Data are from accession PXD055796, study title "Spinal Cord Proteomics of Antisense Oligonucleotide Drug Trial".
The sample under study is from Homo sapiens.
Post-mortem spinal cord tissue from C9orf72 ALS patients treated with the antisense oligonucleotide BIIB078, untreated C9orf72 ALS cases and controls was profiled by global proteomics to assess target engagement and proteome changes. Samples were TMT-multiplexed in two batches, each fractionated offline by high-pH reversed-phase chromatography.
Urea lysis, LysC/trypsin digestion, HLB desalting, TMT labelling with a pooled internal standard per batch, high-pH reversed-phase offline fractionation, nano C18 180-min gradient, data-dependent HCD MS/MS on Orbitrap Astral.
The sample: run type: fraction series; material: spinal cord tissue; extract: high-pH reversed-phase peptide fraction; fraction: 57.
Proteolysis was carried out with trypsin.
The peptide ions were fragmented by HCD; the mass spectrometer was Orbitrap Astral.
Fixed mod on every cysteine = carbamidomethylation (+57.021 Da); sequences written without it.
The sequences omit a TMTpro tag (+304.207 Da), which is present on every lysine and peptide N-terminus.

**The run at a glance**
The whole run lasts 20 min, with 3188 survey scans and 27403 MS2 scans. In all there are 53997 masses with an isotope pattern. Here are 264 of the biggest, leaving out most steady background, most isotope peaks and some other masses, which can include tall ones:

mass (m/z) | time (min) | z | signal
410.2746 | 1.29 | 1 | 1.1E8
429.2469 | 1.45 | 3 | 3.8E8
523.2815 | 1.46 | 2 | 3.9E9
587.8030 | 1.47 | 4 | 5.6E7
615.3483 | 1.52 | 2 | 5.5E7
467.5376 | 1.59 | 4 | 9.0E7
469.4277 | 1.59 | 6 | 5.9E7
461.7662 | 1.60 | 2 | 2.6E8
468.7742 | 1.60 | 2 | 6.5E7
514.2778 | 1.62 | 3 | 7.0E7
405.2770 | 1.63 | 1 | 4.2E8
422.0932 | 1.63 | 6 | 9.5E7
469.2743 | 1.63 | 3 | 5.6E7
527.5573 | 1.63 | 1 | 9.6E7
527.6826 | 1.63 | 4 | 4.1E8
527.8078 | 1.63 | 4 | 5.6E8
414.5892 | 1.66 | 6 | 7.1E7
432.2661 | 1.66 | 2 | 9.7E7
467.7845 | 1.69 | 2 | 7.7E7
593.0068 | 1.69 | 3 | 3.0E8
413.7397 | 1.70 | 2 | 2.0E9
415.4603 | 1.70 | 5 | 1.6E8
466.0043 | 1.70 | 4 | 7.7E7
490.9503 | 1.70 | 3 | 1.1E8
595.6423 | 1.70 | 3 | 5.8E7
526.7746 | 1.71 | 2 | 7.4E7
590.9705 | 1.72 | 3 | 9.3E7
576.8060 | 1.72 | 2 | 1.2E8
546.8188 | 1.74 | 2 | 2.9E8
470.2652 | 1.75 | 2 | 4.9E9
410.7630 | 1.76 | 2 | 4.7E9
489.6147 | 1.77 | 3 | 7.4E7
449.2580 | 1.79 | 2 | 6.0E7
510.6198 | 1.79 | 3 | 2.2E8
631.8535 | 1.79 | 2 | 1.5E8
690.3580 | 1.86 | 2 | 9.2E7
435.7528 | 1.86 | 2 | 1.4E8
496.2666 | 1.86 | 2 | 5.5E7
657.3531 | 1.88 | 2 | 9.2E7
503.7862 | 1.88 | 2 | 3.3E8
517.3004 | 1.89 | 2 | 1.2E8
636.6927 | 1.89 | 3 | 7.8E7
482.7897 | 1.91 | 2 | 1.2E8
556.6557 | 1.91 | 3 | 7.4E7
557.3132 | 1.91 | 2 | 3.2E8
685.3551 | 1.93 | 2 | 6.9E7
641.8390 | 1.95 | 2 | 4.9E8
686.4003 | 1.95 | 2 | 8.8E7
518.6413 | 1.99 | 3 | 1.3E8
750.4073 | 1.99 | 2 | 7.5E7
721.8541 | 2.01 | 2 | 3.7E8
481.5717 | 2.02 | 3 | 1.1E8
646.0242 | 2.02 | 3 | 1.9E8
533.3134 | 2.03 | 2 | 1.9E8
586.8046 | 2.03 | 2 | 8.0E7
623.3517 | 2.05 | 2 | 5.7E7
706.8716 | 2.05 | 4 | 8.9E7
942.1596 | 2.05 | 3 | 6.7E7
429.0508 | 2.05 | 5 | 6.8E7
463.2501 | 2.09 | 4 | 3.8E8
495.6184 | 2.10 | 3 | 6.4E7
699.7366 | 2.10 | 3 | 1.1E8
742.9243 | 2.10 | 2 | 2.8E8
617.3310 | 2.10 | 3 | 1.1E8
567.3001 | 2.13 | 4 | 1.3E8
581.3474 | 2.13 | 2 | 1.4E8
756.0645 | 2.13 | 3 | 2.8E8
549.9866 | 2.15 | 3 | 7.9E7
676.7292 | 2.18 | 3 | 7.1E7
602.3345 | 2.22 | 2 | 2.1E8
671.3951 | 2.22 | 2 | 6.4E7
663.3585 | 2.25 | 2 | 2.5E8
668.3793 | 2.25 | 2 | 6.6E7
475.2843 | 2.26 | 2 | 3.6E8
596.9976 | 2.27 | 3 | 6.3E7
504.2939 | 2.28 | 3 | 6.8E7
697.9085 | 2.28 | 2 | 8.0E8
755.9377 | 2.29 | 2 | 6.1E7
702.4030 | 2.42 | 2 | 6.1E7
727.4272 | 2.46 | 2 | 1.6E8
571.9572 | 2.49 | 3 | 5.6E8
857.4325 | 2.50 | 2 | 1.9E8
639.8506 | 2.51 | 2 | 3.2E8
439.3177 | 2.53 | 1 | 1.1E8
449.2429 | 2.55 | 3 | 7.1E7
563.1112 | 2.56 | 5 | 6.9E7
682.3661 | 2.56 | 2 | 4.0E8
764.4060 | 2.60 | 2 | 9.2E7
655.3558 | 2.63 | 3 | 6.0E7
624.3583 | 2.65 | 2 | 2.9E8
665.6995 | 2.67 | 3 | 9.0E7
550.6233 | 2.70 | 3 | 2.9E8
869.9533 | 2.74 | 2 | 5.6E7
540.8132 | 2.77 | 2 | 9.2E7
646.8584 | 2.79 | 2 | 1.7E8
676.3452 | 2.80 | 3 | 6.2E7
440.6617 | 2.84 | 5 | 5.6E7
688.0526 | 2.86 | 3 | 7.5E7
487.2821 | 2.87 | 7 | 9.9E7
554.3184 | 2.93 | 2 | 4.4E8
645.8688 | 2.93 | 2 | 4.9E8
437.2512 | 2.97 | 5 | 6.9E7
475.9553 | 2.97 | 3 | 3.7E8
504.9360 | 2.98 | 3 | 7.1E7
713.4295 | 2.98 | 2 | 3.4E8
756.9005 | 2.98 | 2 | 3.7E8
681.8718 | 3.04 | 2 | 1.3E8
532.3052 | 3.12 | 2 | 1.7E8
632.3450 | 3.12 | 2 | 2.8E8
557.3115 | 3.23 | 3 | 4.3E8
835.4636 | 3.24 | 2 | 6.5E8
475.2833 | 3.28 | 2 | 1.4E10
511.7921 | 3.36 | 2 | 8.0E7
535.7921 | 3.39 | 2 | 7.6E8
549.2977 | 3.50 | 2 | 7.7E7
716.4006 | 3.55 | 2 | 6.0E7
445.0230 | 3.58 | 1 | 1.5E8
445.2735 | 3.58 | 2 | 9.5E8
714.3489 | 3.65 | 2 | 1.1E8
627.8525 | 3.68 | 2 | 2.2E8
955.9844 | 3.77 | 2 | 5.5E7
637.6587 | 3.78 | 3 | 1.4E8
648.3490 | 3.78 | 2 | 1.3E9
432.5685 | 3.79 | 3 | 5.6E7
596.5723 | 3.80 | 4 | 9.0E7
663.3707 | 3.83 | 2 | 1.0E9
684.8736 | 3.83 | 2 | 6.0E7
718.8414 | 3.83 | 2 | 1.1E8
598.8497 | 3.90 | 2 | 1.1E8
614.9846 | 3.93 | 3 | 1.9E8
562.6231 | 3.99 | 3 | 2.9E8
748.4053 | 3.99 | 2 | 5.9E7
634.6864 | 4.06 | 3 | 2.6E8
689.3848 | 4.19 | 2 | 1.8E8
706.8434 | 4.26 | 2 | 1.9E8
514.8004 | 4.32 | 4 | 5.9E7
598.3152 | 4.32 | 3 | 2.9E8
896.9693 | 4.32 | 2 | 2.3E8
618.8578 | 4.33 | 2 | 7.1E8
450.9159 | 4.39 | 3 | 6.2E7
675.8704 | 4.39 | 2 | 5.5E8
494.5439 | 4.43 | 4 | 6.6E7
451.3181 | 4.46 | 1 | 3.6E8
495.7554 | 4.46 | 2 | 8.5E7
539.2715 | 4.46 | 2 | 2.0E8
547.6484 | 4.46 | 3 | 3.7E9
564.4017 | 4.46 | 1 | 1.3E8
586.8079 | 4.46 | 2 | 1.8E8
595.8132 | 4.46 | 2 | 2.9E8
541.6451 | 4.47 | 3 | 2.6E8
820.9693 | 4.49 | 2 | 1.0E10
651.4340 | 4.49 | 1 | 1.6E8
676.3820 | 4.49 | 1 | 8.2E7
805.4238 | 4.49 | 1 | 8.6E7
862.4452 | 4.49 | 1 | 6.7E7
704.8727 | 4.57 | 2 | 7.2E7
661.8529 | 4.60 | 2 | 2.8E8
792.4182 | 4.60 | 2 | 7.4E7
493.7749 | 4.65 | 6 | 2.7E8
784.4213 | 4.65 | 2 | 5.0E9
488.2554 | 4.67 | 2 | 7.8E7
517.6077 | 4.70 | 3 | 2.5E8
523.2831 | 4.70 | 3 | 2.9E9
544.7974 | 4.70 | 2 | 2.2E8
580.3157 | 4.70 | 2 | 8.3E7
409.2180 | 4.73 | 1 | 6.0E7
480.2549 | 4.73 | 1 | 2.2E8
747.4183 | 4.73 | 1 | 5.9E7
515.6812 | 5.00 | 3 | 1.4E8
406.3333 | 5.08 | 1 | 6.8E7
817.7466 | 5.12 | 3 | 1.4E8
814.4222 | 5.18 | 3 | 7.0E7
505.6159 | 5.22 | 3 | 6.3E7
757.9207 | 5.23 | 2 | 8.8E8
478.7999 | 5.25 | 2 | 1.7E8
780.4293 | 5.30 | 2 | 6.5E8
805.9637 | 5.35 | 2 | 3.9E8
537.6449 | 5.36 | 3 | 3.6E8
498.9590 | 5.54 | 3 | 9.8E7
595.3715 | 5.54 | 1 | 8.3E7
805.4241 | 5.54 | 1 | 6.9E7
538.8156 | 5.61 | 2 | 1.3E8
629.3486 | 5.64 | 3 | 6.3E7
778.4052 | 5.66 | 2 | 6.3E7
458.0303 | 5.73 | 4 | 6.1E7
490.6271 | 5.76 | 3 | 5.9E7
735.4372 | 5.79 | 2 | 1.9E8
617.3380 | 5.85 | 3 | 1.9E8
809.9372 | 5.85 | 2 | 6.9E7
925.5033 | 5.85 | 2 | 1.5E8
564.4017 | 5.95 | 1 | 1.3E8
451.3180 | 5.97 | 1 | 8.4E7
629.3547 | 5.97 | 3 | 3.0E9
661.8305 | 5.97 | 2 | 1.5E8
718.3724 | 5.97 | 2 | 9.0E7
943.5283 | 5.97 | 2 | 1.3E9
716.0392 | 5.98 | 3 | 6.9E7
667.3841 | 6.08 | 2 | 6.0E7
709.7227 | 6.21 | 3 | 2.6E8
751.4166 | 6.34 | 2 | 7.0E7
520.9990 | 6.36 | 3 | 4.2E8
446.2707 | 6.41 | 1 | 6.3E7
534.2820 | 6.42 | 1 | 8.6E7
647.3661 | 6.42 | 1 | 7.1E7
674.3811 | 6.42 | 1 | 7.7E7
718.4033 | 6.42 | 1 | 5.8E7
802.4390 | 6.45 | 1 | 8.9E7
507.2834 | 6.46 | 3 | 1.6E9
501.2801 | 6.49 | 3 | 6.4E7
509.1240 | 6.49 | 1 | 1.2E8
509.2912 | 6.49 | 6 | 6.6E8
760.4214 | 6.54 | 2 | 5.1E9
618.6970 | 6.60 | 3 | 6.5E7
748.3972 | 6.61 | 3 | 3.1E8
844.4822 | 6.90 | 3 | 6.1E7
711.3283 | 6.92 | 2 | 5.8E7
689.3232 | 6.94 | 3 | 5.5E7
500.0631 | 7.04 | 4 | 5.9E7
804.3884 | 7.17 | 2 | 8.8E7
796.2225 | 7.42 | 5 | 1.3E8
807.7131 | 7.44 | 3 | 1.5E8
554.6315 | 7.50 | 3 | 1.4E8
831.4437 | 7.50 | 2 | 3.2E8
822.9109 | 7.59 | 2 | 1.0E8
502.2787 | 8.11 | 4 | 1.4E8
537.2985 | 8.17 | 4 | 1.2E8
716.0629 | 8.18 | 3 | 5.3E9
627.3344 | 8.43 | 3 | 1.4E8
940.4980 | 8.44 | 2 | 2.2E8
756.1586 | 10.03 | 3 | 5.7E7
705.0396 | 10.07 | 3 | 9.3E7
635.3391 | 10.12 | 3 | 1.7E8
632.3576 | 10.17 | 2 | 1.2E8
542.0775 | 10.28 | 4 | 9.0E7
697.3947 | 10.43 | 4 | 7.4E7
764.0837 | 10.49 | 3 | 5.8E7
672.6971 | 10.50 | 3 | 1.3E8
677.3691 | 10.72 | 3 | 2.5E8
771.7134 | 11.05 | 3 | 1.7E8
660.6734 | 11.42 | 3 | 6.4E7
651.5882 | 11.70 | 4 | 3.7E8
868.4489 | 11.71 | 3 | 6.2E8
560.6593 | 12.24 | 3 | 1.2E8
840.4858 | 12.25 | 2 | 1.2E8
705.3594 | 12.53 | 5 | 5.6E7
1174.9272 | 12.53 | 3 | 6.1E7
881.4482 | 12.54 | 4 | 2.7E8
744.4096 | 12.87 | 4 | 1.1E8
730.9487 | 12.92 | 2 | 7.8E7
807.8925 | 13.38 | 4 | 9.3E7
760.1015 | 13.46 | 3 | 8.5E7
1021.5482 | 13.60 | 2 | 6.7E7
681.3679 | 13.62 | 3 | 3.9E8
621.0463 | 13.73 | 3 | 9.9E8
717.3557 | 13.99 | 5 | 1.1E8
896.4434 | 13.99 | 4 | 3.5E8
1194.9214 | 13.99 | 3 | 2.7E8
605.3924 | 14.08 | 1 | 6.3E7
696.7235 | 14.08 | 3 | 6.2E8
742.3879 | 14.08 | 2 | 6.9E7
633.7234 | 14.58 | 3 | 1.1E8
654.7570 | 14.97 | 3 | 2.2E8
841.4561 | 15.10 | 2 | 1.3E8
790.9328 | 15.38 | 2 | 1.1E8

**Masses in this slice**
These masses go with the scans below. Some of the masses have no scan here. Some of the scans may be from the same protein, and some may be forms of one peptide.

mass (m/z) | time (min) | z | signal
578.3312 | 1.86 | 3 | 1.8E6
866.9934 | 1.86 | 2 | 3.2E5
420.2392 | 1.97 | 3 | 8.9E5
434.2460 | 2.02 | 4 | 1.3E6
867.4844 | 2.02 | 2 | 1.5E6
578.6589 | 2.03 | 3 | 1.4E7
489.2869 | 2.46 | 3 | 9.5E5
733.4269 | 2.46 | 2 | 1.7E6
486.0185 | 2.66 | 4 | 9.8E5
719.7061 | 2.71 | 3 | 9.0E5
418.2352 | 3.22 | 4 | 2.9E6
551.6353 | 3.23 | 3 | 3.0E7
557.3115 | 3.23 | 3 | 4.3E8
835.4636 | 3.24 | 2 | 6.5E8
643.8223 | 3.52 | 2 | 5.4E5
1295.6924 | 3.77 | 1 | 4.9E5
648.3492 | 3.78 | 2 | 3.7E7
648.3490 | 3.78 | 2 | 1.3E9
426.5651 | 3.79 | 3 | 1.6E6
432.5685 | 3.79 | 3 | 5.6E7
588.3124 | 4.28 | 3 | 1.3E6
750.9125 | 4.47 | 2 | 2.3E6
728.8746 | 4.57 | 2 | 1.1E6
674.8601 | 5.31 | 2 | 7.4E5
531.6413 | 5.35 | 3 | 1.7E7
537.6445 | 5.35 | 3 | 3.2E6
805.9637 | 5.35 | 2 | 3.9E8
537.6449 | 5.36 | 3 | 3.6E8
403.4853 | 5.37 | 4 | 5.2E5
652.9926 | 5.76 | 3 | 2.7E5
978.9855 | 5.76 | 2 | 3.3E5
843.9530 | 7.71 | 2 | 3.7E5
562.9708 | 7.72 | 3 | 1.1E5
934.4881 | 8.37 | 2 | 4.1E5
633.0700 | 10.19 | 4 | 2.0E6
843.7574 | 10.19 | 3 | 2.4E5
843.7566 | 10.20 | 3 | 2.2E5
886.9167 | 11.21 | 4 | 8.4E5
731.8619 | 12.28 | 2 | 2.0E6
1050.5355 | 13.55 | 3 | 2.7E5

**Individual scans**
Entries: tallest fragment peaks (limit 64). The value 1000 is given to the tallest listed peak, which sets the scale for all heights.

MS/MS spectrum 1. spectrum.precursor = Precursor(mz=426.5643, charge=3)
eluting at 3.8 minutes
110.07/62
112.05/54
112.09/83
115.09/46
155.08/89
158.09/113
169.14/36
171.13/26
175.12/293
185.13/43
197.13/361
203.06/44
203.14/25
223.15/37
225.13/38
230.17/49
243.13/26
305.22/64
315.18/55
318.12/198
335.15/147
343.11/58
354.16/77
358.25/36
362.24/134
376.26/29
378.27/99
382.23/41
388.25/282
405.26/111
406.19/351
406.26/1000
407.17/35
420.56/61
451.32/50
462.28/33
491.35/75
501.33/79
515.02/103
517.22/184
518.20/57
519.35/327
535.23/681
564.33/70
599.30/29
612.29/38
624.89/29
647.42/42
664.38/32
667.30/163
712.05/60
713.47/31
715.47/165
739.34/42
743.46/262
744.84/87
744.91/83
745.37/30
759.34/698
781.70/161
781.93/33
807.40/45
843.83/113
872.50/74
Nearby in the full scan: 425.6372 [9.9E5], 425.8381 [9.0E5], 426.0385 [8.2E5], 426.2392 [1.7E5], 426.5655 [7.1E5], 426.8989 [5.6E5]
Ion assignments: 175.12 -> y1 +R, 335.15 -> y2 +C, 406.19 -> y3 +A, 535.23 -> y4 +E, 759.34 -> y6 +E[Dehydrated]I, 406.26 -> b1 +T, 519.35 -> b2 +L, 743.46 -> b4 +E[Dehydrated]I, 872.50 -> b5 +E, 158.09 -> y1-NH3, 318.12 -> y2-NH3, 517.22 -> y4-H2O, 518.20 -> y4-NH3, 501.33 -> b2-H2O, 378.27 -> a1, 491.35 -> a2, 715.47 -> a4, 420.56 -> p-H2O+++, 197.13 -> int(LE[Dehydrated]-CO), 225.13 -> int(LE[Dehydrated]), 243.13 -> int(IE), 354.16 -> int(E[Dehydrated]IE), 112.09 -> imm R-NH3
Proposed sequence: TLE[Dehydrated]IEACR, probable, 85%

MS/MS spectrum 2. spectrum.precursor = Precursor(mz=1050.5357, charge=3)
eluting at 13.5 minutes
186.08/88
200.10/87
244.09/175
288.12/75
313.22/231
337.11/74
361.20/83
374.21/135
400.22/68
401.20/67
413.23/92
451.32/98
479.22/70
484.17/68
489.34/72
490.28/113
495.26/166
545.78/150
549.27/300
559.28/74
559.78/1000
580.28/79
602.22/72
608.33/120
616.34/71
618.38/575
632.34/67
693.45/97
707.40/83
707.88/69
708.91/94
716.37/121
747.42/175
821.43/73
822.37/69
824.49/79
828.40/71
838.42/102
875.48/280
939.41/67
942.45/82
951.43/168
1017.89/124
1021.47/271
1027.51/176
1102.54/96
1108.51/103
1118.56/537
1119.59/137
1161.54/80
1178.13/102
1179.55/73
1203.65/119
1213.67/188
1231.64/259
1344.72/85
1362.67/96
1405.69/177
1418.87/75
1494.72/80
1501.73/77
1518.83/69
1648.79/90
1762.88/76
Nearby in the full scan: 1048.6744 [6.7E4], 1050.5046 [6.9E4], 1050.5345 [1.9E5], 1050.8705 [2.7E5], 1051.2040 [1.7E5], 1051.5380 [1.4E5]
Ion assignments: 361.20 -> y2 +WR, 549.27 -> y4 +TS, 822.37 -> y7 +SAD, 1021.47 -> y9 +AQ, 1405.69 -> y13, 489.34 -> b2 +AL, 618.38 -> b3 +E, 747.42 -> b4 +E, 875.48 -> b5 +Q, 1118.56 -> b7 +NE, 1231.64 -> b8 +L, 1344.72 -> b9 +L, 1161.54 -> y10-NH3, 1501.73 -> y14-NH3, 1203.65 -> a8, 288.12 -> int(SAE)
Proposed sequence: ALEEQNELLSAELGGLR[Deamidated]AQSADTSWR, probable, 90%

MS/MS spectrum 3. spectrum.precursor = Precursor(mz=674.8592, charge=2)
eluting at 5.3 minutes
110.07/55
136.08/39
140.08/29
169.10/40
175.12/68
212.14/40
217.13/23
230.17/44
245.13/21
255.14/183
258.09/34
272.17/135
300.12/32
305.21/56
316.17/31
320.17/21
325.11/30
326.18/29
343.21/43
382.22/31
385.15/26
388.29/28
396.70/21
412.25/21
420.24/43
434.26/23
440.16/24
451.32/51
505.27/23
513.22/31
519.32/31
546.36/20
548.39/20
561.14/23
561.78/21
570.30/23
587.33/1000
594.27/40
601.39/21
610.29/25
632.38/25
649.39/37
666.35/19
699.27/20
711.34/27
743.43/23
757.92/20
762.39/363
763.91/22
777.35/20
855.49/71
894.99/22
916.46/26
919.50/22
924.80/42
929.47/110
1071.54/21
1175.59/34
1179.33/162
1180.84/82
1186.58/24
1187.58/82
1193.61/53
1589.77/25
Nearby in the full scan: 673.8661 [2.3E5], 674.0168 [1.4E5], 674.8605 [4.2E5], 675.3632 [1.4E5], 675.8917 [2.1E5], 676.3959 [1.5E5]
Ion assignments: 175.12 -> y1 +R, 272.17 -> y2 +P, 343.21 -> y3 +A, 587.33 -> y5 +PF, 929.47 -> y8 +VQD, 420.24 -> b1 +D, 519.32 -> b2 +V, 762.39 -> b4 +QD, 255.14 -> y2-NH3, 326.18 -> y3-NH3, 570.30 -> y5-NH3, 666.35 -> p-NH3++, 169.10 -> int(AP), 217.13 -> int(PF-CO), 245.13 -> int(PF), 316.17 -> int(PFA), 305.21 -> tag ion
Proposed sequence: DVQDPFAPR, confident, 98%

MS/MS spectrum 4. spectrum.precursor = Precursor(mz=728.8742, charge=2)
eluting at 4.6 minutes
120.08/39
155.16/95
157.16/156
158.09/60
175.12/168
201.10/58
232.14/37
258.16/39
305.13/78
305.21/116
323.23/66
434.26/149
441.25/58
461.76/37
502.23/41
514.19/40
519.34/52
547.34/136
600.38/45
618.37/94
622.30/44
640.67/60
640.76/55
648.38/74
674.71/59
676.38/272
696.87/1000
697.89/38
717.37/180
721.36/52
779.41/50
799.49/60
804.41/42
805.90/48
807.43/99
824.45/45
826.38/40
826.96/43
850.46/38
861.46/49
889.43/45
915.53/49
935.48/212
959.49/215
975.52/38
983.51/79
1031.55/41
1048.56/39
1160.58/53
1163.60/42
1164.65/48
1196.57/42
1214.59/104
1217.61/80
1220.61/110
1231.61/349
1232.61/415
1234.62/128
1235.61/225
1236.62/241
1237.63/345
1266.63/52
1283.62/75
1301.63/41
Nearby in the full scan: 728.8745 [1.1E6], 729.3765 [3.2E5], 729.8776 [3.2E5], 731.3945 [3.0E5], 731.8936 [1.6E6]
Ion assignments: 175.12 -> y1 +R, 434.26 -> b1 +E, 547.34 -> b2 +L, 676.38 -> b3 +E, 807.43 -> b4 +M, 935.48 -> b5 +Q, 1048.56 -> b6 +I, 158.09 -> y1-NH3, 258.16 -> y2-CH4SO, 305.13 -> y2-NH3, 717.37 -> y6-CH4SO, 959.49 -> y8-CH4SO, 1031.55 -> b6-NH3, 519.34 -> a2, 648.38 -> a3, 696.87 -> p-CH4SO++, 305.21 -> tag ion
Proposed sequence: ELEMQISM[Oxidation]R, confident, 99%

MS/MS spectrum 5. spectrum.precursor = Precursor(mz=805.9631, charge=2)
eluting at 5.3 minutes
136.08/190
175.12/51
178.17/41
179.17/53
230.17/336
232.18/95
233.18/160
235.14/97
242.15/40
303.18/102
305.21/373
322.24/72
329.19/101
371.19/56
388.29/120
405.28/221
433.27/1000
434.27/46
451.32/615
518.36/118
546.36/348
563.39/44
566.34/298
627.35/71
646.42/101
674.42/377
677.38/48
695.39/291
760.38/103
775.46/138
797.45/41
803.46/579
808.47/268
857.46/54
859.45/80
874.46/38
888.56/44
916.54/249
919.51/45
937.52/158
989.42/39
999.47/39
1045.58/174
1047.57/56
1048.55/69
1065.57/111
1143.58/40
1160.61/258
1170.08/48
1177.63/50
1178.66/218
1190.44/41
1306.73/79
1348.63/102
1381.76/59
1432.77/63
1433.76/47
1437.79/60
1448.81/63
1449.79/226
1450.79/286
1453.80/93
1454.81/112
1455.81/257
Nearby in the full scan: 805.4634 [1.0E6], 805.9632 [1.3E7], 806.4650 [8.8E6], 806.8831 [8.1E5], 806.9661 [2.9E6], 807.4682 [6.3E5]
Ion assignments: 451.32 -> y1 +K, 566.34 -> y2 +D, 695.39 -> y3 +E, 808.47 -> y4 +L, 937.52 -> y5 +E, 1065.57 -> y6 +Q, 1178.66 -> y7 +L, 433.27 -> b1 +Q, 546.36 -> b2 +L, 674.42 -> b3 +Q, 803.46 -> b4 +E, 916.54 -> b5 +L, 1045.58 -> b6 +E, 1160.61 -> b7 +D, 677.38 -> y3-H2O, 919.51 -> y5-H2O, 1047.57 -> y6-H2O, 1048.55 -> y6-NH3, 1143.58 -> b7-NH3, 405.28 -> a1, 518.36 -> a2, 646.42 -> a3, 775.46 -> a4, 797.45 -> p-NH3++, 242.15 -> int(LQ), 371.19 -> int(LQE), 305.21 -> tag ion
Proposed sequence: QLQELEDK, confident, 99%

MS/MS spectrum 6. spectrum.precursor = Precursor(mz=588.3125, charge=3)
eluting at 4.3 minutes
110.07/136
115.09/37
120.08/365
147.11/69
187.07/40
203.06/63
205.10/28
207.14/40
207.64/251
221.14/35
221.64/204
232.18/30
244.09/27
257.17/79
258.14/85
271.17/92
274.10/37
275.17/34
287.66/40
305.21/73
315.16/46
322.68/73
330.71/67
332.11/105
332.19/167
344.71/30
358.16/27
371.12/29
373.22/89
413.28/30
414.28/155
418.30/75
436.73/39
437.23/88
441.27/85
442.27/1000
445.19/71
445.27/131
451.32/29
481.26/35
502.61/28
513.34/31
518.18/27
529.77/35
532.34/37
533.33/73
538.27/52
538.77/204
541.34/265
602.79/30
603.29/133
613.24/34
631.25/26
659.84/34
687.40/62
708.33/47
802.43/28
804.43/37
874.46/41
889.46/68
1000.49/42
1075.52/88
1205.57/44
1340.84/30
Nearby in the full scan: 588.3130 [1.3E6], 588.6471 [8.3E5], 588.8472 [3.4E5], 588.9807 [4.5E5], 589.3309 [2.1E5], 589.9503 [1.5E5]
Ion assignments: nothing assigned
Proposed sequence: unassigned

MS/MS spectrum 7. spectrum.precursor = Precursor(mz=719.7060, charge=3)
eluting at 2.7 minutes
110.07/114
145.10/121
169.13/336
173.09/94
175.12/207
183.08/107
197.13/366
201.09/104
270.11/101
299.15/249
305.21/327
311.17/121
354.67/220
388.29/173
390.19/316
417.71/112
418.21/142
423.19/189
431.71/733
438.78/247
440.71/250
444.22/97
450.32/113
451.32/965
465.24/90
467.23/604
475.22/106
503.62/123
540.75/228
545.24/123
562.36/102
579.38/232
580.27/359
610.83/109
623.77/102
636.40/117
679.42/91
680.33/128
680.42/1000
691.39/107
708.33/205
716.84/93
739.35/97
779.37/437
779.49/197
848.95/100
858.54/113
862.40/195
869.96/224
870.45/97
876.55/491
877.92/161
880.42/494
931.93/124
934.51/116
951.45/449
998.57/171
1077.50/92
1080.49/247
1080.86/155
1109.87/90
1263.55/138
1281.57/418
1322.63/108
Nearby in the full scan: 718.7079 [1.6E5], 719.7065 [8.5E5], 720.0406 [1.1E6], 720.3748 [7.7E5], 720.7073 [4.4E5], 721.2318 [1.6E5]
Ion assignments: 451.32 -> y1 +K, 579.38 -> y2 +Q, 680.42 -> y3 +T, 779.49 -> y4 +V, 876.55 -> y5 +P, 438.78 -> y5++, 465.24 -> b1 +C, 580.27 -> b2 +D, 708.33 -> b3 +Q, 779.37 -> b4 +A, 880.42 -> b5 +T, 951.45 -> b6 +A, 1080.49 -> b7 +E, 1281.57 -> b9 +SN, 562.36 -> y2-NH3, 858.54 -> y5-H2O, 862.40 -> b5-H2O, 1263.55 -> b9-H2O, 680.33 -> a3, 145.10 -> int(AT-CO), 169.13 -> int(PV-CO), 173.09 -> int(AT), 183.08 -> int(AE-H2O), 197.13 -> int(PV), 201.09 -> int(AE), 311.17 -> int(NPV), 305.21 -> tag ion
Proposed sequence: CDQATAESNPVTQK, confident, 99%

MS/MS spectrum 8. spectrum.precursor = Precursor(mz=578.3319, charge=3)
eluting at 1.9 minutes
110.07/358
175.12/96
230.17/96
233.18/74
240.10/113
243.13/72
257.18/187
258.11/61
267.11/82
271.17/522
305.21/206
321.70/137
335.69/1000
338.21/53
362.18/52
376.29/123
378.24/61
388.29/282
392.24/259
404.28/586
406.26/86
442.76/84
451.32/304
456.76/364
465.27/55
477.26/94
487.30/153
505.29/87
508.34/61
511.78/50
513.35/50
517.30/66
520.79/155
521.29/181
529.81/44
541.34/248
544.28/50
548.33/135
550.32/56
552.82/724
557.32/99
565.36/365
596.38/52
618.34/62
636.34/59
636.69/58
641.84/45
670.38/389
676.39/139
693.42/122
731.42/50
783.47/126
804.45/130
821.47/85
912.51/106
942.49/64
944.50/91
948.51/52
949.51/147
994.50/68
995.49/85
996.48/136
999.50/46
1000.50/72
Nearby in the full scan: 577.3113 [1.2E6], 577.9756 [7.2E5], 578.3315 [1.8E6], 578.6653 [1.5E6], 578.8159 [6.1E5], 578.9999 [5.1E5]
Ion assignments: 451.32 -> y1 +K, 565.36 -> y2 +N, 693.42 -> y3 +Q, 821.47 -> y4 +Q, 404.28 -> b1 +V, 541.34 -> b2 +H, 271.17 -> b2++, 670.38 -> b3 +E, 335.69 -> b3++, 783.47 -> b4 +L, 392.24 -> b4++, 912.51 -> b5 +E, 456.76 -> b5++, 520.79 -> b6++ +Q, 641.84 -> b8++ +QN, 548.33 -> y2-NH3, 676.39 -> y3-NH3, 804.45 -> y4-NH3, 511.78 -> b6-H2O++, 376.29 -> a1, 513.35 -> a2, 240.10 -> int(EQ-H2O), 243.13 -> int(EL), 258.11 -> int(EQ), 267.11 -> int(HE), 110.07 -> imm H, 305.21 -> tag ion, 521.29 -> b6++ iso1
Proposed sequence: VHELEQQNK, confident, 99%

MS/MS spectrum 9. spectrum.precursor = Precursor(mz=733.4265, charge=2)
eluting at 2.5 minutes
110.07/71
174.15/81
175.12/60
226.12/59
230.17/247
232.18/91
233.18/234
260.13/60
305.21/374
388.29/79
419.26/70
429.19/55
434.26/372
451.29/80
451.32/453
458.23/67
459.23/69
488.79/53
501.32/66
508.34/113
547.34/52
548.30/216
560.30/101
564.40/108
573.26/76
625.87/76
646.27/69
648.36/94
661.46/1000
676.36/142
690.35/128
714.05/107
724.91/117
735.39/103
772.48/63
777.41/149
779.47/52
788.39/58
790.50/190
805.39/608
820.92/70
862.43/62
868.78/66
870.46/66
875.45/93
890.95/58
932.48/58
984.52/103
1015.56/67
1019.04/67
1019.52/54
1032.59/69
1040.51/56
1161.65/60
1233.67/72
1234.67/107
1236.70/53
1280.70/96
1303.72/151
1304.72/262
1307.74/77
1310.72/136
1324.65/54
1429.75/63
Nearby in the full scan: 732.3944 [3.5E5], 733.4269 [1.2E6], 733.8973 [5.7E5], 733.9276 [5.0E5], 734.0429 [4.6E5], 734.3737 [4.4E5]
Ion assignments: 451.32 -> y1 +K, 564.40 -> y2 +L, 661.46 -> y3 +P, 790.50 -> y4 +E, 1032.59 -> y6 +NQ, 434.26 -> b1 +E, 548.30 -> b2 +N, 676.36 -> b3 +Q, 805.39 -> b4 +E, 772.48 -> y4-H2O, 648.36 -> a3, 777.41 -> a4, 724.91 -> p-NH3++, 305.21 -> tag ion
Proposed sequence: ENQEPLK, confident, 99%

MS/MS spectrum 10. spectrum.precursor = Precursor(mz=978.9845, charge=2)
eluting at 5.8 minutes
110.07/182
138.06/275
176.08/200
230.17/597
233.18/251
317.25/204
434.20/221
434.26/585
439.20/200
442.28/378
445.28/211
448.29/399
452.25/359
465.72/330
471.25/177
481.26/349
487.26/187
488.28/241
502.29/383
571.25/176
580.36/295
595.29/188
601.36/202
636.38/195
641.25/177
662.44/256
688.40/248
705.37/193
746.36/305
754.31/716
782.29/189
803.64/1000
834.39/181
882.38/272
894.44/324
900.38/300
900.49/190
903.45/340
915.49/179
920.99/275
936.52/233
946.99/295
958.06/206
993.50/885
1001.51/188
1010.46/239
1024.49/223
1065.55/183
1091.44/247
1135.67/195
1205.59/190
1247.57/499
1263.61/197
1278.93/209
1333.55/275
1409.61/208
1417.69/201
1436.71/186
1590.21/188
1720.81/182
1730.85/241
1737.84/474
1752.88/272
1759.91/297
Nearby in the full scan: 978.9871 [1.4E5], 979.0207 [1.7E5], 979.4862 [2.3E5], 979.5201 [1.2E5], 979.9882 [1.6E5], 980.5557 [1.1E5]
Ion assignments: 488.28 -> y4, 894.44 -> y7 +NYE, 993.50 -> y8 +V, 1205.59 -> y10 +PD, 452.25 -> b1 +M[Oxidation], 471.25 -> y4-NH3, 439.20 -> y7-NH3++, 502.29 -> b2-CH4SO, 601.36 -> b3-CH4SO, 688.40 -> b4-CH4SO
Proposed sequence: M[Oxidation]NVSPDVNYEELAR, probable, 90%

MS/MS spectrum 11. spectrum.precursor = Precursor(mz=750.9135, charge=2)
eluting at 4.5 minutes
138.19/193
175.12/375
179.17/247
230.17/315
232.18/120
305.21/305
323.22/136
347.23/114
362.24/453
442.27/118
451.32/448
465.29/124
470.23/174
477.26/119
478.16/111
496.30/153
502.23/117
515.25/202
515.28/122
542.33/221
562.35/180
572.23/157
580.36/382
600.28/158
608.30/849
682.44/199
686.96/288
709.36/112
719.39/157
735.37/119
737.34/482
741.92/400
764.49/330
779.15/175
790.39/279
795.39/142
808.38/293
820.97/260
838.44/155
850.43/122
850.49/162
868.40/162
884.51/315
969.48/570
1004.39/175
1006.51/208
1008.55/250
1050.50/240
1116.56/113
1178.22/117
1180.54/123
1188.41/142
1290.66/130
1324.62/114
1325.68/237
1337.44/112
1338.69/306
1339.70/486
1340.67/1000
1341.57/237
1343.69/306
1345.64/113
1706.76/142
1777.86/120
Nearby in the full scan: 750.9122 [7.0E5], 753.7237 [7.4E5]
Ion assignments: 451.32 -> y1 +K, 580.36 -> y2 +E, 764.49 -> y4 +AL, 1008.55 -> y6 +N[Deamidated]E, 362.24 -> b1 +G, 608.30 -> b3 +MN[Deamidated], 737.34 -> b4 +E, 808.38 -> b5 +A, 1050.50 -> b7 +LE, 562.35 -> y2-H2O, 741.92 -> p-H2O++, 305.21 -> tag ion
Proposed sequence: GMN[Deamidated]EALEK, confident, 99%

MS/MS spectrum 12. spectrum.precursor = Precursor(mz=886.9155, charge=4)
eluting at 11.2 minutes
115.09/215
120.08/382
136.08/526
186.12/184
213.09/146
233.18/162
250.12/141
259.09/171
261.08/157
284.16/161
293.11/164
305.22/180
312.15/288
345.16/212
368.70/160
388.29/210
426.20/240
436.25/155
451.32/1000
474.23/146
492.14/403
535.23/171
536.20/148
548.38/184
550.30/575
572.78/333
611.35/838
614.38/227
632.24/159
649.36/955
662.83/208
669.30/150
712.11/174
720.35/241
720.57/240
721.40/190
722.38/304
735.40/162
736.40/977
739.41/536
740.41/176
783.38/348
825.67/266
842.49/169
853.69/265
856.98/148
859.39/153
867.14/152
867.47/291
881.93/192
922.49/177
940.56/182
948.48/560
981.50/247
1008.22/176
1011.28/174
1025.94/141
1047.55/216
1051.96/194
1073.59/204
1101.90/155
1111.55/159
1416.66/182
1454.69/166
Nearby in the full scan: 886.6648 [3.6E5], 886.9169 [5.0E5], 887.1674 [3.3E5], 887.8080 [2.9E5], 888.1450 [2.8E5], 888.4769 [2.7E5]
Ion assignments: 451.32 -> y1 +K, 611.35 -> y2 +C, 739.41 -> y3 +Q, 867.47 -> y5 +GA, 436.25 -> b1 +M, 550.30 -> b2 +N, 649.36 -> b3 +V, 736.40 -> b4 +S, 948.48 -> b6 +PD, 1047.55 -> b7 +V, 721.40 -> y3-H2O, 722.38 -> y3-NH3, 881.93 -> p-H2O++++, 213.09 -> int(PD), 259.09 -> int(EE), 284.16 -> int(VSP), 293.11 -> int(YE), 312.15 -> int(PDV), 426.20 -> int(PDVN), 492.14 -> int(CTDD), 536.20 -> int(NYEE), 120.08 -> imm F, 136.08 -> imm Y, 305.22 -> tag ion
Proposed sequence: MNVSPDVNYEELARCTDDFN[Deamidated]GAQCK with an M+2 precursor, possible, 45%; else MNVSPDVN[Deamidated]YEELARCTDDFNGAQCK with an M+2 precursor, possible, 40%

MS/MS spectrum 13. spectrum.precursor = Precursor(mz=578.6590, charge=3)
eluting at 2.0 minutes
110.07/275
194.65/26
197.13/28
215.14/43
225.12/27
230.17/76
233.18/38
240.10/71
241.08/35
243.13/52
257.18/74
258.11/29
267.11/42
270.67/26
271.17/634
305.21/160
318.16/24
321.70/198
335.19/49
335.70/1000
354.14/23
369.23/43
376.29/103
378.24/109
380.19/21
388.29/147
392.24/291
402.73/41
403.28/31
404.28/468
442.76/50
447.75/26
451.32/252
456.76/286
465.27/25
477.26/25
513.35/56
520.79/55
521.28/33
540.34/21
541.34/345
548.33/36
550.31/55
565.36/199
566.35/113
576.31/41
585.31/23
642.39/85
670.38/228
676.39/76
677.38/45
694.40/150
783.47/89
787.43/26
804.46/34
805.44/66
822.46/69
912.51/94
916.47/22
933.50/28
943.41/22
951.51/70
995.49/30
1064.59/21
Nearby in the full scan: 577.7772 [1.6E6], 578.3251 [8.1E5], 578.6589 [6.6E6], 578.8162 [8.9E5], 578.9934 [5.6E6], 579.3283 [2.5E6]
Relative to scan 8, the neutral mass is about 0.98 Da heavier. Shared peaks include that scan's b3++, b4, b4++, b5, b5++, b6++, y1 and y2. Shifted by that mass: scan 8's y3 to 694.40, y4 to 822.46.
Ion assignments: 451.32 -> y1 +K, 565.36 -> y2 +N, 694.40 -> y3 +Q[Deamidated], 822.46 -> y4 +Q, 951.51 -> y5 +E, 1064.59 -> y6 +L, 404.28 -> b1 +V, 541.34 -> b2 +H, 271.17 -> b2++, 670.38 -> b3 +E, 335.70 -> b3++, 783.47 -> b4 +L, 392.24 -> b4++, 912.51 -> b5 +E, 456.76 -> b5++, 520.79 -> b6++ +Q, 585.31 -> b7++ +Q[Deamidated], 548.33 -> y2-NH3, 676.39 -> y3-H2O, 677.38 -> y3-NH3, 804.46 -> y4-H2O, 805.44 -> y4-NH3, 933.50 -> y5-H2O, 447.75 -> b5-H2O++, 576.31 -> b7-H2O++, 376.29 -> a1, 513.35 -> a2, 642.39 -> a3, 215.14 -> int(EL-CO), 225.12 -> int(EL-H2O), 240.10 -> int(EQ-H2O), 243.13 -> int(EL), 258.11 -> int(EQ), 267.11 -> int(HE), 380.19 -> int(HEL), 110.07 -> imm H, 305.21 -> tag ion
Proposed sequence: VHELEQQ[Deamidated]NK, probable, 90%; else VHELEQQN[Deamidated]K, unlikely, 10%
Too few site-determining ions to place the modification firmly.

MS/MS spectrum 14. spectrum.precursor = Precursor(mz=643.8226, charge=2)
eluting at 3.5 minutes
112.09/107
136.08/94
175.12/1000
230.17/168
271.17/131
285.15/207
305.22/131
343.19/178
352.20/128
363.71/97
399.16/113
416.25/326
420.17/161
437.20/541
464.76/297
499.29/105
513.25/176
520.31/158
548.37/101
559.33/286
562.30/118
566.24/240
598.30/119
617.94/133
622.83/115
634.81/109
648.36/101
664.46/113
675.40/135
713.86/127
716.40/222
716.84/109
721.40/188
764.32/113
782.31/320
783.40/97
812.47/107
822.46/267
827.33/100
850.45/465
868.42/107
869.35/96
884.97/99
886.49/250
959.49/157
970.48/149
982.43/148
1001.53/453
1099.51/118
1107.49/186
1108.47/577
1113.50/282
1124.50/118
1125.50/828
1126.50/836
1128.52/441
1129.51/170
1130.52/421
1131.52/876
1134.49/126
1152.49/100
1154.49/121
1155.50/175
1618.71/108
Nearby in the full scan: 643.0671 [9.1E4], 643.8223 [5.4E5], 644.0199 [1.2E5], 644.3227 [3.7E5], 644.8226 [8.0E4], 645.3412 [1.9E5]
Ion assignments: 175.12 -> y1 +R, 437.20 -> y3 +MM, 566.24 -> y4 +E, 782.31 -> y6 +SE, 869.35 -> y7 +S, 721.40 -> b4, 850.45 -> b5 +E, 420.17 -> y3-NH3, 112.09 -> imm R-NH3, 305.22 -> tag ion
Proposed sequence: LSSEEMMR, confident, 98%

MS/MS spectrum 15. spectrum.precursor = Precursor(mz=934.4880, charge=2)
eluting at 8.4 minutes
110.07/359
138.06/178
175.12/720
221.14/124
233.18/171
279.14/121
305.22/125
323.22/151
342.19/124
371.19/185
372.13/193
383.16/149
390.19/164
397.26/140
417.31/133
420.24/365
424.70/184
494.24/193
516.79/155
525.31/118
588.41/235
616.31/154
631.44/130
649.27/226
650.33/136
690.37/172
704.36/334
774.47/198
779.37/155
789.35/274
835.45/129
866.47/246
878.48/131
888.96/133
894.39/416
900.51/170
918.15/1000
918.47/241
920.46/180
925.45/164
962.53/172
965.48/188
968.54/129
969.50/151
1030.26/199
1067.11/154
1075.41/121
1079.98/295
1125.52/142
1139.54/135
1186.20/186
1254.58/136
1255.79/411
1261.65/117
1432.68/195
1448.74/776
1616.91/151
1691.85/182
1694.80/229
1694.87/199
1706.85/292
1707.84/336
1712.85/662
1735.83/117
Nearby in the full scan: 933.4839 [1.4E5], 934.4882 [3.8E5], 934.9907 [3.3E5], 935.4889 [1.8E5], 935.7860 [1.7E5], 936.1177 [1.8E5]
Ion assignments: 175.12 -> y1 +R, 1448.74 -> y13, 420.24 -> b1 +D, 650.33 -> b3 +TE, 779.37 -> b4 +E, 965.48 -> b6 +SV, 1125.52 -> b7 +C, 305.22 -> tag ion
Proposed sequence: DTEESVCGATLLLR, probable, 90%

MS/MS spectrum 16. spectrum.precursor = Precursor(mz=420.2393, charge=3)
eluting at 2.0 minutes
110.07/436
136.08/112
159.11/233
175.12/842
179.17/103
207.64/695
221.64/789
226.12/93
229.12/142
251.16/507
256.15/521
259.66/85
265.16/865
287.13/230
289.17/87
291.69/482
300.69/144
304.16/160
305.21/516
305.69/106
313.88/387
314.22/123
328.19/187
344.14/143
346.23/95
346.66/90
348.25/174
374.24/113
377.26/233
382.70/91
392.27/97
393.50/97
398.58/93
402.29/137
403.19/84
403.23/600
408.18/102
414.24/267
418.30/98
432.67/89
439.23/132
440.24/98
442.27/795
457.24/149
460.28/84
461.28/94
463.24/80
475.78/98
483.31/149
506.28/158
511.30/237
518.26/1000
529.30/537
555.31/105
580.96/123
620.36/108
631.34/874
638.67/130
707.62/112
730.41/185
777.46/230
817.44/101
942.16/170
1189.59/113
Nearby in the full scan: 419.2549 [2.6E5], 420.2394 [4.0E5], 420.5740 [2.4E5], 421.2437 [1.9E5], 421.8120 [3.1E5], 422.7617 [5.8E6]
Ion assignments: 175.12 -> y1 +R, 304.16 -> y2 +E, 403.23 -> y3 +V, 518.26 -> y4 +D, 631.34 -> y5 +L, 730.41 -> y6 +V, 817.44 -> y7 +S, 442.27 -> b1 +H, 221.64 -> b1++, 529.30 -> b2 +S, 265.16 -> b2++, 287.13 -> y2-NH3, 511.30 -> b2-H2O, 256.15 -> b2-H2O++, 305.69 -> b3-H2O++, 414.24 -> p-H2O+++, 328.19 -> int(VLD), 344.14 -> int(DVE), 110.07 -> imm H, 305.21 -> tag ion
Proposed sequence: HSVLDVER, confident, 99%

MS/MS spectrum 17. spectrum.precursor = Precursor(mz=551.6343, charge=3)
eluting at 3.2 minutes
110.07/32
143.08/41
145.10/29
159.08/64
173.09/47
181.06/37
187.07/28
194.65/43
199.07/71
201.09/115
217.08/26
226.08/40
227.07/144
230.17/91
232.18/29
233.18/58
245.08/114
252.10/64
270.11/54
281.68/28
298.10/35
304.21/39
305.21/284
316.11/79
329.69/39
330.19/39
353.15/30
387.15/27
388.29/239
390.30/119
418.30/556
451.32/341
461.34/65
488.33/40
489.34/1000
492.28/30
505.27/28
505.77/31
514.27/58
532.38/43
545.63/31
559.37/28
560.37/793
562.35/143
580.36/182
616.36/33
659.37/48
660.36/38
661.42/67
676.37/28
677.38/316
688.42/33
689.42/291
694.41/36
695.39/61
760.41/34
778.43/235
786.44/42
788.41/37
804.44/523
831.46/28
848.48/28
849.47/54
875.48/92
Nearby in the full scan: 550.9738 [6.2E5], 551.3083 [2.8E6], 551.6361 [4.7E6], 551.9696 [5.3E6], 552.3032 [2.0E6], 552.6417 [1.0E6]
Ion assignments: 451.32 -> y1 +K, 580.36 -> y2 +E, 677.38 -> y3 +N[Ammonia-loss], 778.43 -> y4 +T, 849.47 -> y5 +A, 418.30 -> b1 +L, 489.34 -> b2 +A, 560.37 -> b3 +A, 689.42 -> b4 +E, 804.44 -> b5 +D, 875.48 -> b6 +A, 562.35 -> y2-H2O, 281.68 -> y2-H2O++, 659.37 -> y3-H2O, 660.36 -> y3-NH3, 330.19 -> y3-H2O++, 760.41 -> y4-H2O, 786.44 -> b5-H2O, 390.30 -> a1, 461.34 -> a2, 532.38 -> a3, 661.42 -> a4, 545.63 -> p-H2O+++, 143.08 -> int(AA), 145.10 -> int(AT-CO), 159.08 -> int(DA-CO), 173.09 -> int(AT), 181.06 -> int(TN[Ammonia-loss]-H2O), 187.07 -> int(DA), 199.07 -> int(TN[Ammonia-loss]), 201.09 -> int(AE), 217.08 -> int(ED-CO), 227.07 -> int(N[Ammonia-loss]E), 245.08 -> int(ED), 252.10 -> int(ATN[Ammonia-loss]-H2O), 270.11 -> int(ATN[Ammonia-loss]), 298.10 -> int(AED-H2O), 316.11 -> int(AED), 387.15 -> int(AAED), 305.21 -> tag ion
Proposed sequence: LAAEDATN[Ammonia-loss]EK, likely, 75%

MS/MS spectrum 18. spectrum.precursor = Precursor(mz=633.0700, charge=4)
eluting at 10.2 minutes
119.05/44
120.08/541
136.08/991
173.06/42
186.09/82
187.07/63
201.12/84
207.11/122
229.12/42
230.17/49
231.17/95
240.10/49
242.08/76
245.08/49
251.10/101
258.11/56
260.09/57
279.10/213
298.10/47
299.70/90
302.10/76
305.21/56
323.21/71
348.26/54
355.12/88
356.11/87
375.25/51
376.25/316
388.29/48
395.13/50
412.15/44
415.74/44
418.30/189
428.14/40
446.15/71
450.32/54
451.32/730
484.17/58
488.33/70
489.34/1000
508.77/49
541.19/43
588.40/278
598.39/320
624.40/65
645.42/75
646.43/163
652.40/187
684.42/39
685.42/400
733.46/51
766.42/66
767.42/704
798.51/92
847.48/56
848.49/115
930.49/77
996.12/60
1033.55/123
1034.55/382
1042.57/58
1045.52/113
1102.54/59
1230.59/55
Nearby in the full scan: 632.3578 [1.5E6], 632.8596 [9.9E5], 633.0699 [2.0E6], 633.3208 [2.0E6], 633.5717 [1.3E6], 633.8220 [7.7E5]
Ion assignments: 451.32 -> y1 +K, 598.39 -> y2 +F, 299.70 -> y2++, 685.42 -> y3 +S, 798.51 -> y4 +L, 1042.57 -> y6 +DE, 376.25 -> b1 +A, 489.34 -> b2 +L, 652.40 -> b3 +Y, 767.42 -> b4 +D, 930.49 -> b5 +Y, 1045.52 -> b6 +D, 1102.54 -> b7 +G, 1230.59 -> b8 +Q, 348.26 -> a1, 624.40 -> a3, 173.06 -> int(DG), 186.09 -> int(GQ), 201.12 -> int(LS), 240.10 -> int(QE-H2O), 245.08 -> int(DE), 251.10 -> int(YD-CO), 258.11 -> int(QE), 279.10 -> int(YD), 120.08 -> imm F, 136.08 -> imm Y, 305.21 -> tag ion
Proposed sequence: ALYDYDGQEQDELSFK, confident, 99%

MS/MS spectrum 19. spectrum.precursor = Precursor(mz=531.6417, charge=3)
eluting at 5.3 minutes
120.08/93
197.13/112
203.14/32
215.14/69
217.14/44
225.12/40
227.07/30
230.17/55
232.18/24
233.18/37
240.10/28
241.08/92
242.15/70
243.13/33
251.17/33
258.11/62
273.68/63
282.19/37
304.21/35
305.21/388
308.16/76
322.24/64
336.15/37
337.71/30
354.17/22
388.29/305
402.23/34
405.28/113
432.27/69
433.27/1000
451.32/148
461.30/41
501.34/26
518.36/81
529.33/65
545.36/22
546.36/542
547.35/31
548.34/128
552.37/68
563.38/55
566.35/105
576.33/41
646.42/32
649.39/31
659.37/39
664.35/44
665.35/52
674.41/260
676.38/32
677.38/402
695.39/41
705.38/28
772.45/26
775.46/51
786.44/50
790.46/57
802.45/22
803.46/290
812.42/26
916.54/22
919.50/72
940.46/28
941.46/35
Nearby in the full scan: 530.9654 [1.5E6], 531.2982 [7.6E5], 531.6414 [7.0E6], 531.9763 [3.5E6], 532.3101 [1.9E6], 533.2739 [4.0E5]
Ion assignments: 451.32 -> y1 +K, 548.34 -> y2 +D[Dehydrated], 677.38 -> y3 +E, 790.46 -> y4 +L, 919.50 -> y5 +E, 433.27 -> b1 +Q, 546.36 -> b2 +L, 674.41 -> b3 +Q, 803.46 -> b4 +E, 916.54 -> b5 +L, 659.37 -> y3-H2O, 772.45 -> y4-H2O, 529.33 -> b2-NH3, 786.44 -> b4-NH3, 405.28 -> a1, 518.36 -> a2, 646.42 -> a3, 775.46 -> a4, 215.14 -> int(EL-CO), 225.12 -> int(EL-H2O), 227.07 -> int(ED[Dehydrated]), 240.10 -> int(QE-H2O), 242.15 -> int(LQ), 243.13 -> int(EL), 258.11 -> int(QE), 305.21 -> tag ion
Proposed sequence: QLQELED[Dehydrated]K, possible, 50%; else QLQELE[Dehydrated]DK, possible, 40%
Too few site-determining ions to place the modification firmly.

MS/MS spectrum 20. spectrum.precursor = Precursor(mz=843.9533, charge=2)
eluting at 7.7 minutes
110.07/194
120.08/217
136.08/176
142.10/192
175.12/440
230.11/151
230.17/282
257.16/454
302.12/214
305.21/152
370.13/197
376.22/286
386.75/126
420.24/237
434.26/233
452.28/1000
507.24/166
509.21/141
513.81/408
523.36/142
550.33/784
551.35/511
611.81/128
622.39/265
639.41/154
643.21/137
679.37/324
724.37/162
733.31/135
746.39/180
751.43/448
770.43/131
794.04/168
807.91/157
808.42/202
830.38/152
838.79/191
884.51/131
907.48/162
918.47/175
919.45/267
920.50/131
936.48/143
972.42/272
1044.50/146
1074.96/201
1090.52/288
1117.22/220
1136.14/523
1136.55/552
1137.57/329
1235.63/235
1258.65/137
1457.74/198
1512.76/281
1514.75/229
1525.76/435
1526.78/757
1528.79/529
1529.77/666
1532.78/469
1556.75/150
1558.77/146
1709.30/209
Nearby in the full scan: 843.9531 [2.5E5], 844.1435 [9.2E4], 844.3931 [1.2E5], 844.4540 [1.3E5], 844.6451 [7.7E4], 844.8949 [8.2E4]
Ion assignments: 175.12 -> y1 +R, 550.33 -> y4 +LYV, 679.37 -> y5 +E, 808.42 -> y6 +E, 936.48 -> y7 +Q, 1136.55 -> y9 +AE, 1235.63 -> y10 +V, 452.28 -> b1 +F, 551.35 -> b2 +V, 622.39 -> b3 +A, 751.43 -> b4 +E, 1137.57 -> b7 +QEE, 257.16 -> y2-NH3, 918.47 -> y7-H2O, 919.45 -> y7-NH3, 523.36 -> a2, 376.22 -> int(LYV), 120.08 -> imm F, 136.08 -> imm Y, 305.21 -> tag ion
Proposed sequence: FVAEQEELYVR, confident, 99%

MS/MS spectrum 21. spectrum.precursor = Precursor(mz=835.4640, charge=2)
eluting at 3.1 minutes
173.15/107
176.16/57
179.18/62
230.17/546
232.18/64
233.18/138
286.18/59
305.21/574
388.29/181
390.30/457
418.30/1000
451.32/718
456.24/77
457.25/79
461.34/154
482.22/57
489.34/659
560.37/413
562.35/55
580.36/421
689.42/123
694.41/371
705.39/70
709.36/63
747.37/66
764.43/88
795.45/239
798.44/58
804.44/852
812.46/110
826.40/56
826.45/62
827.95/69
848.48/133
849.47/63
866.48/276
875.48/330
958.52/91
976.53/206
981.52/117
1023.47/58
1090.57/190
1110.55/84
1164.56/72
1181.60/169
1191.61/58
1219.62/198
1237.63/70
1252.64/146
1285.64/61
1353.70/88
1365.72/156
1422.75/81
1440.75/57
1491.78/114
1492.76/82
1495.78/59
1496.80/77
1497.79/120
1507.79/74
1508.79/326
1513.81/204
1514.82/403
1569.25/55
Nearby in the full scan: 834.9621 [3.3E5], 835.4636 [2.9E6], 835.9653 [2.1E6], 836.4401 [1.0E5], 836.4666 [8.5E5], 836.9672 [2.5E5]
Ion assignments: 451.32 -> y1 +K, 580.36 -> y2 +E, 694.41 -> y3 +N, 795.45 -> y4 +T, 866.48 -> y5 +A, 981.52 -> y6 +D, 1110.55 -> y7 +E, 1181.60 -> y8 +A, 1252.64 -> y9 +A, 418.30 -> b1 +L, 489.34 -> b2 +A, 560.37 -> b3 +A, 689.42 -> b4 +E, 804.44 -> b5 +D, 875.48 -> b6 +A, 976.53 -> b7 +T, 1090.57 -> b8 +N, 1219.62 -> b9 +E, 562.35 -> y2-H2O, 848.48 -> y5-H2O, 849.47 -> y5-NH3, 1164.56 -> y8-NH3, 958.52 -> b7-H2O, 390.30 -> a1, 461.34 -> a2, 826.45 -> p-H2O++, 305.21 -> tag ion
Proposed sequence: LAAEDATNEK, confident, 99%

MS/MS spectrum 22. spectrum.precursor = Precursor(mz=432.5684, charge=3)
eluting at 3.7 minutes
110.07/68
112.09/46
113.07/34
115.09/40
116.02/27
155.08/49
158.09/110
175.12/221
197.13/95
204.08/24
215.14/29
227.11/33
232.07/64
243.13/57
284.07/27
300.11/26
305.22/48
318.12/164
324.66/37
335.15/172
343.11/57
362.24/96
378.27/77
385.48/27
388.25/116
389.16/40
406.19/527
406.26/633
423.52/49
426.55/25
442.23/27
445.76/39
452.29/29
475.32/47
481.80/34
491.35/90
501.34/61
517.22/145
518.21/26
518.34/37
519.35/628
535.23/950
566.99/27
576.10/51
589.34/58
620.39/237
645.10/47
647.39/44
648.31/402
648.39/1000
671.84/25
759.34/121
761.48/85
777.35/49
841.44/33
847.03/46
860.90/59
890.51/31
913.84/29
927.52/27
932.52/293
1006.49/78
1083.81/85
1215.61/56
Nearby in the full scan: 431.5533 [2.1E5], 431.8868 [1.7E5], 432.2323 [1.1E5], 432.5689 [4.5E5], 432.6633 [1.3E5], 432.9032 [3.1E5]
Against scan 1, this peptide measures about 18.01 Da heavier. Shared peaks include that scan's b1, b2, y1, y2, y3 and y4. Shifted by that mass: scan 1's b4 to 761.48, b5 to 890.51, y6 to 777.35.
Ion assignments: 175.12 -> y1 +R, 335.15 -> y2 +C, 406.19 -> y3 +A, 535.23 -> y4 +E, 648.31 -> y5 +I, 324.66 -> y5++, 777.35 -> y6 +E, 406.26 -> b1 +T, 519.35 -> b2 +L, 648.39 -> b3 +E, 761.48 -> b4 +I, 890.51 -> b5 +E, 158.09 -> y1-NH3, 318.12 -> y2-NH3, 389.16 -> y3-NH3, 517.22 -> y4-H2O, 759.34 -> y6-H2O, 501.34 -> b2-H2O, 378.27 -> a1, 491.35 -> a2, 620.39 -> a3, 204.08 -> int(AC-CO), 215.14 -> int(LE-CO), 232.07 -> int(AC), 243.13 -> int(LE), 112.09 -> imm R-NH3
Proposed sequence: TLEIEACR, confident, 99%

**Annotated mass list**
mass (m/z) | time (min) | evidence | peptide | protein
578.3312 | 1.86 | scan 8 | VHELEQQNK | NEFL
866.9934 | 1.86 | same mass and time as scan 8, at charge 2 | VHELEQQNK | NEFL
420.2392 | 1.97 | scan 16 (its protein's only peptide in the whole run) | HSVLDVER | VASH1 (rests on one peptide)
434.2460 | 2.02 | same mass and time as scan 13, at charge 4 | VHELEQQ[Deamidated]NK (site uncertain) | NEFL
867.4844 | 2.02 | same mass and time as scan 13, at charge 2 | VHELEQQ[Deamidated]NK (site uncertain) | NEFL
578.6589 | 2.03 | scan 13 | VHELEQQ[Deamidated]NK (site uncertain) | NEFL
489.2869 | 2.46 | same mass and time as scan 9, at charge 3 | ENQEPLK | NES
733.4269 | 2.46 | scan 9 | ENQEPLK | NES
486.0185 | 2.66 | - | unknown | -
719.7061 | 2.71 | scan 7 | CDQATAESNPVTQK | ZZEF1
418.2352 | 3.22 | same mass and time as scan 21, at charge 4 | LAAEDATNEK | NEFL
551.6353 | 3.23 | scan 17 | LAAEDATN[Ammonia-loss]EK (uncertain) | NEFL, if the peptide is right
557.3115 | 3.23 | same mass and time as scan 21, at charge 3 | LAAEDATNEK | NEFL
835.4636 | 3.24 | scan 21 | LAAEDATNEK | NEFL
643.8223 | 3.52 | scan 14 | LSSEEMMR | TCEAL3 (or a close relative)
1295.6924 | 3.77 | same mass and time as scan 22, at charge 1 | TLEIEACR | NEFL
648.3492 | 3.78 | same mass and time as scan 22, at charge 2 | TLEIEACR | NEFL
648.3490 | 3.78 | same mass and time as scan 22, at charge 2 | TLEIEACR | NEFL
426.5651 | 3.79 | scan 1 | TLE[Dehydrated]IEACR | NEFL
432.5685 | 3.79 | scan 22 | TLEIEACR | NEFL
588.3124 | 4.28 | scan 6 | unknown | -
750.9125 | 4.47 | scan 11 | GMN[Deamidated]EALEK | NEFL
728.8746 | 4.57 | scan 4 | ELEMQISM[Oxidation]R | RUFY3
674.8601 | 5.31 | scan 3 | DVQDPFAPR | TCEAL3 (or a close relative)
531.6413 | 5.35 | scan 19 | QLQELED[Dehydrated]K (site uncertain) | NEFL
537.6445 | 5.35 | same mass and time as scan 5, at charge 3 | QLQELEDK | NEFL
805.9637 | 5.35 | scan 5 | QLQELEDK | NEFL
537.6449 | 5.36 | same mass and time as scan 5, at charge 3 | QLQELEDK | NEFL
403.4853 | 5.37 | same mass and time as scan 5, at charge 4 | QLQELEDK | NEFL
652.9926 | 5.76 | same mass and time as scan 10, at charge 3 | M[Oxidation]NVSPDVNYEELAR | PSMC3
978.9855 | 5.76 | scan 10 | M[Oxidation]NVSPDVNYEELAR | PSMC3
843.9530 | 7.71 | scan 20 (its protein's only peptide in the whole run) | FVAEQEELYVR | COL18A1 (rests on one peptide)
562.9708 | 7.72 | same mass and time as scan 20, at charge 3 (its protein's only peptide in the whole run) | FVAEQEELYVR | COL18A1 (rests on one peptide)
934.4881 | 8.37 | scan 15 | DTEESVCGATLLLR | ZZEF1
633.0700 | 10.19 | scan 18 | ALYDYDGQEQDELSFK | PACSIN1
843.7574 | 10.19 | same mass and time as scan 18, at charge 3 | ALYDYDGQEQDELSFK | PACSIN1
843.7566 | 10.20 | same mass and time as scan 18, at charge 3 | ALYDYDGQEQDELSFK | PACSIN1
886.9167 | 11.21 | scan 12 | MNVSPDVNYEELARCTDDFN[Deamidated]GAQCK with an M+2 precursor (uncertain) | PSMC3
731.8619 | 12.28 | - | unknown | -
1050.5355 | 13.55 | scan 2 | ALEEQNELLSAELGGLR[Deamidated]AQSADTSWR | NES

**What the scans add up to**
- Scans 1, 5, 8, 11, 13, 19, 21 and 22: 5 peptides of Neurofilament light polypeptide (NEFL, P07196). These scans cover residues 108-116, 148-157 and 316-339 of its 543 residues. Scan 17 may belong here too.
- Scans 2 and 9: 2 peptides of Nestin (NES, P48681). These scans cover residues 28-53 and 717-723 of its 1621 residues.
- Scans 3 and 14: 2 peptides of Transcription elongation factor A protein-like 3 (TCEAL3, Q969E4). These scans cover residues 134-141 and 168-176 of its 200 residues. Each could also come from a close relative.
- Scans 7 and 15: 2 peptides of Zinc finger ZZ-type and EF-hand domain-containing protein 1 (ZZEF1, O43149). These scans cover residues 722-735 and 2553-2566 of its 2961 residues.
- Scans 10 and 12: 2 peptides of 26S proteasome regulatory subunit 6A (PSMC3, P17980). These scans cover residues 373-397 of its 439 residues.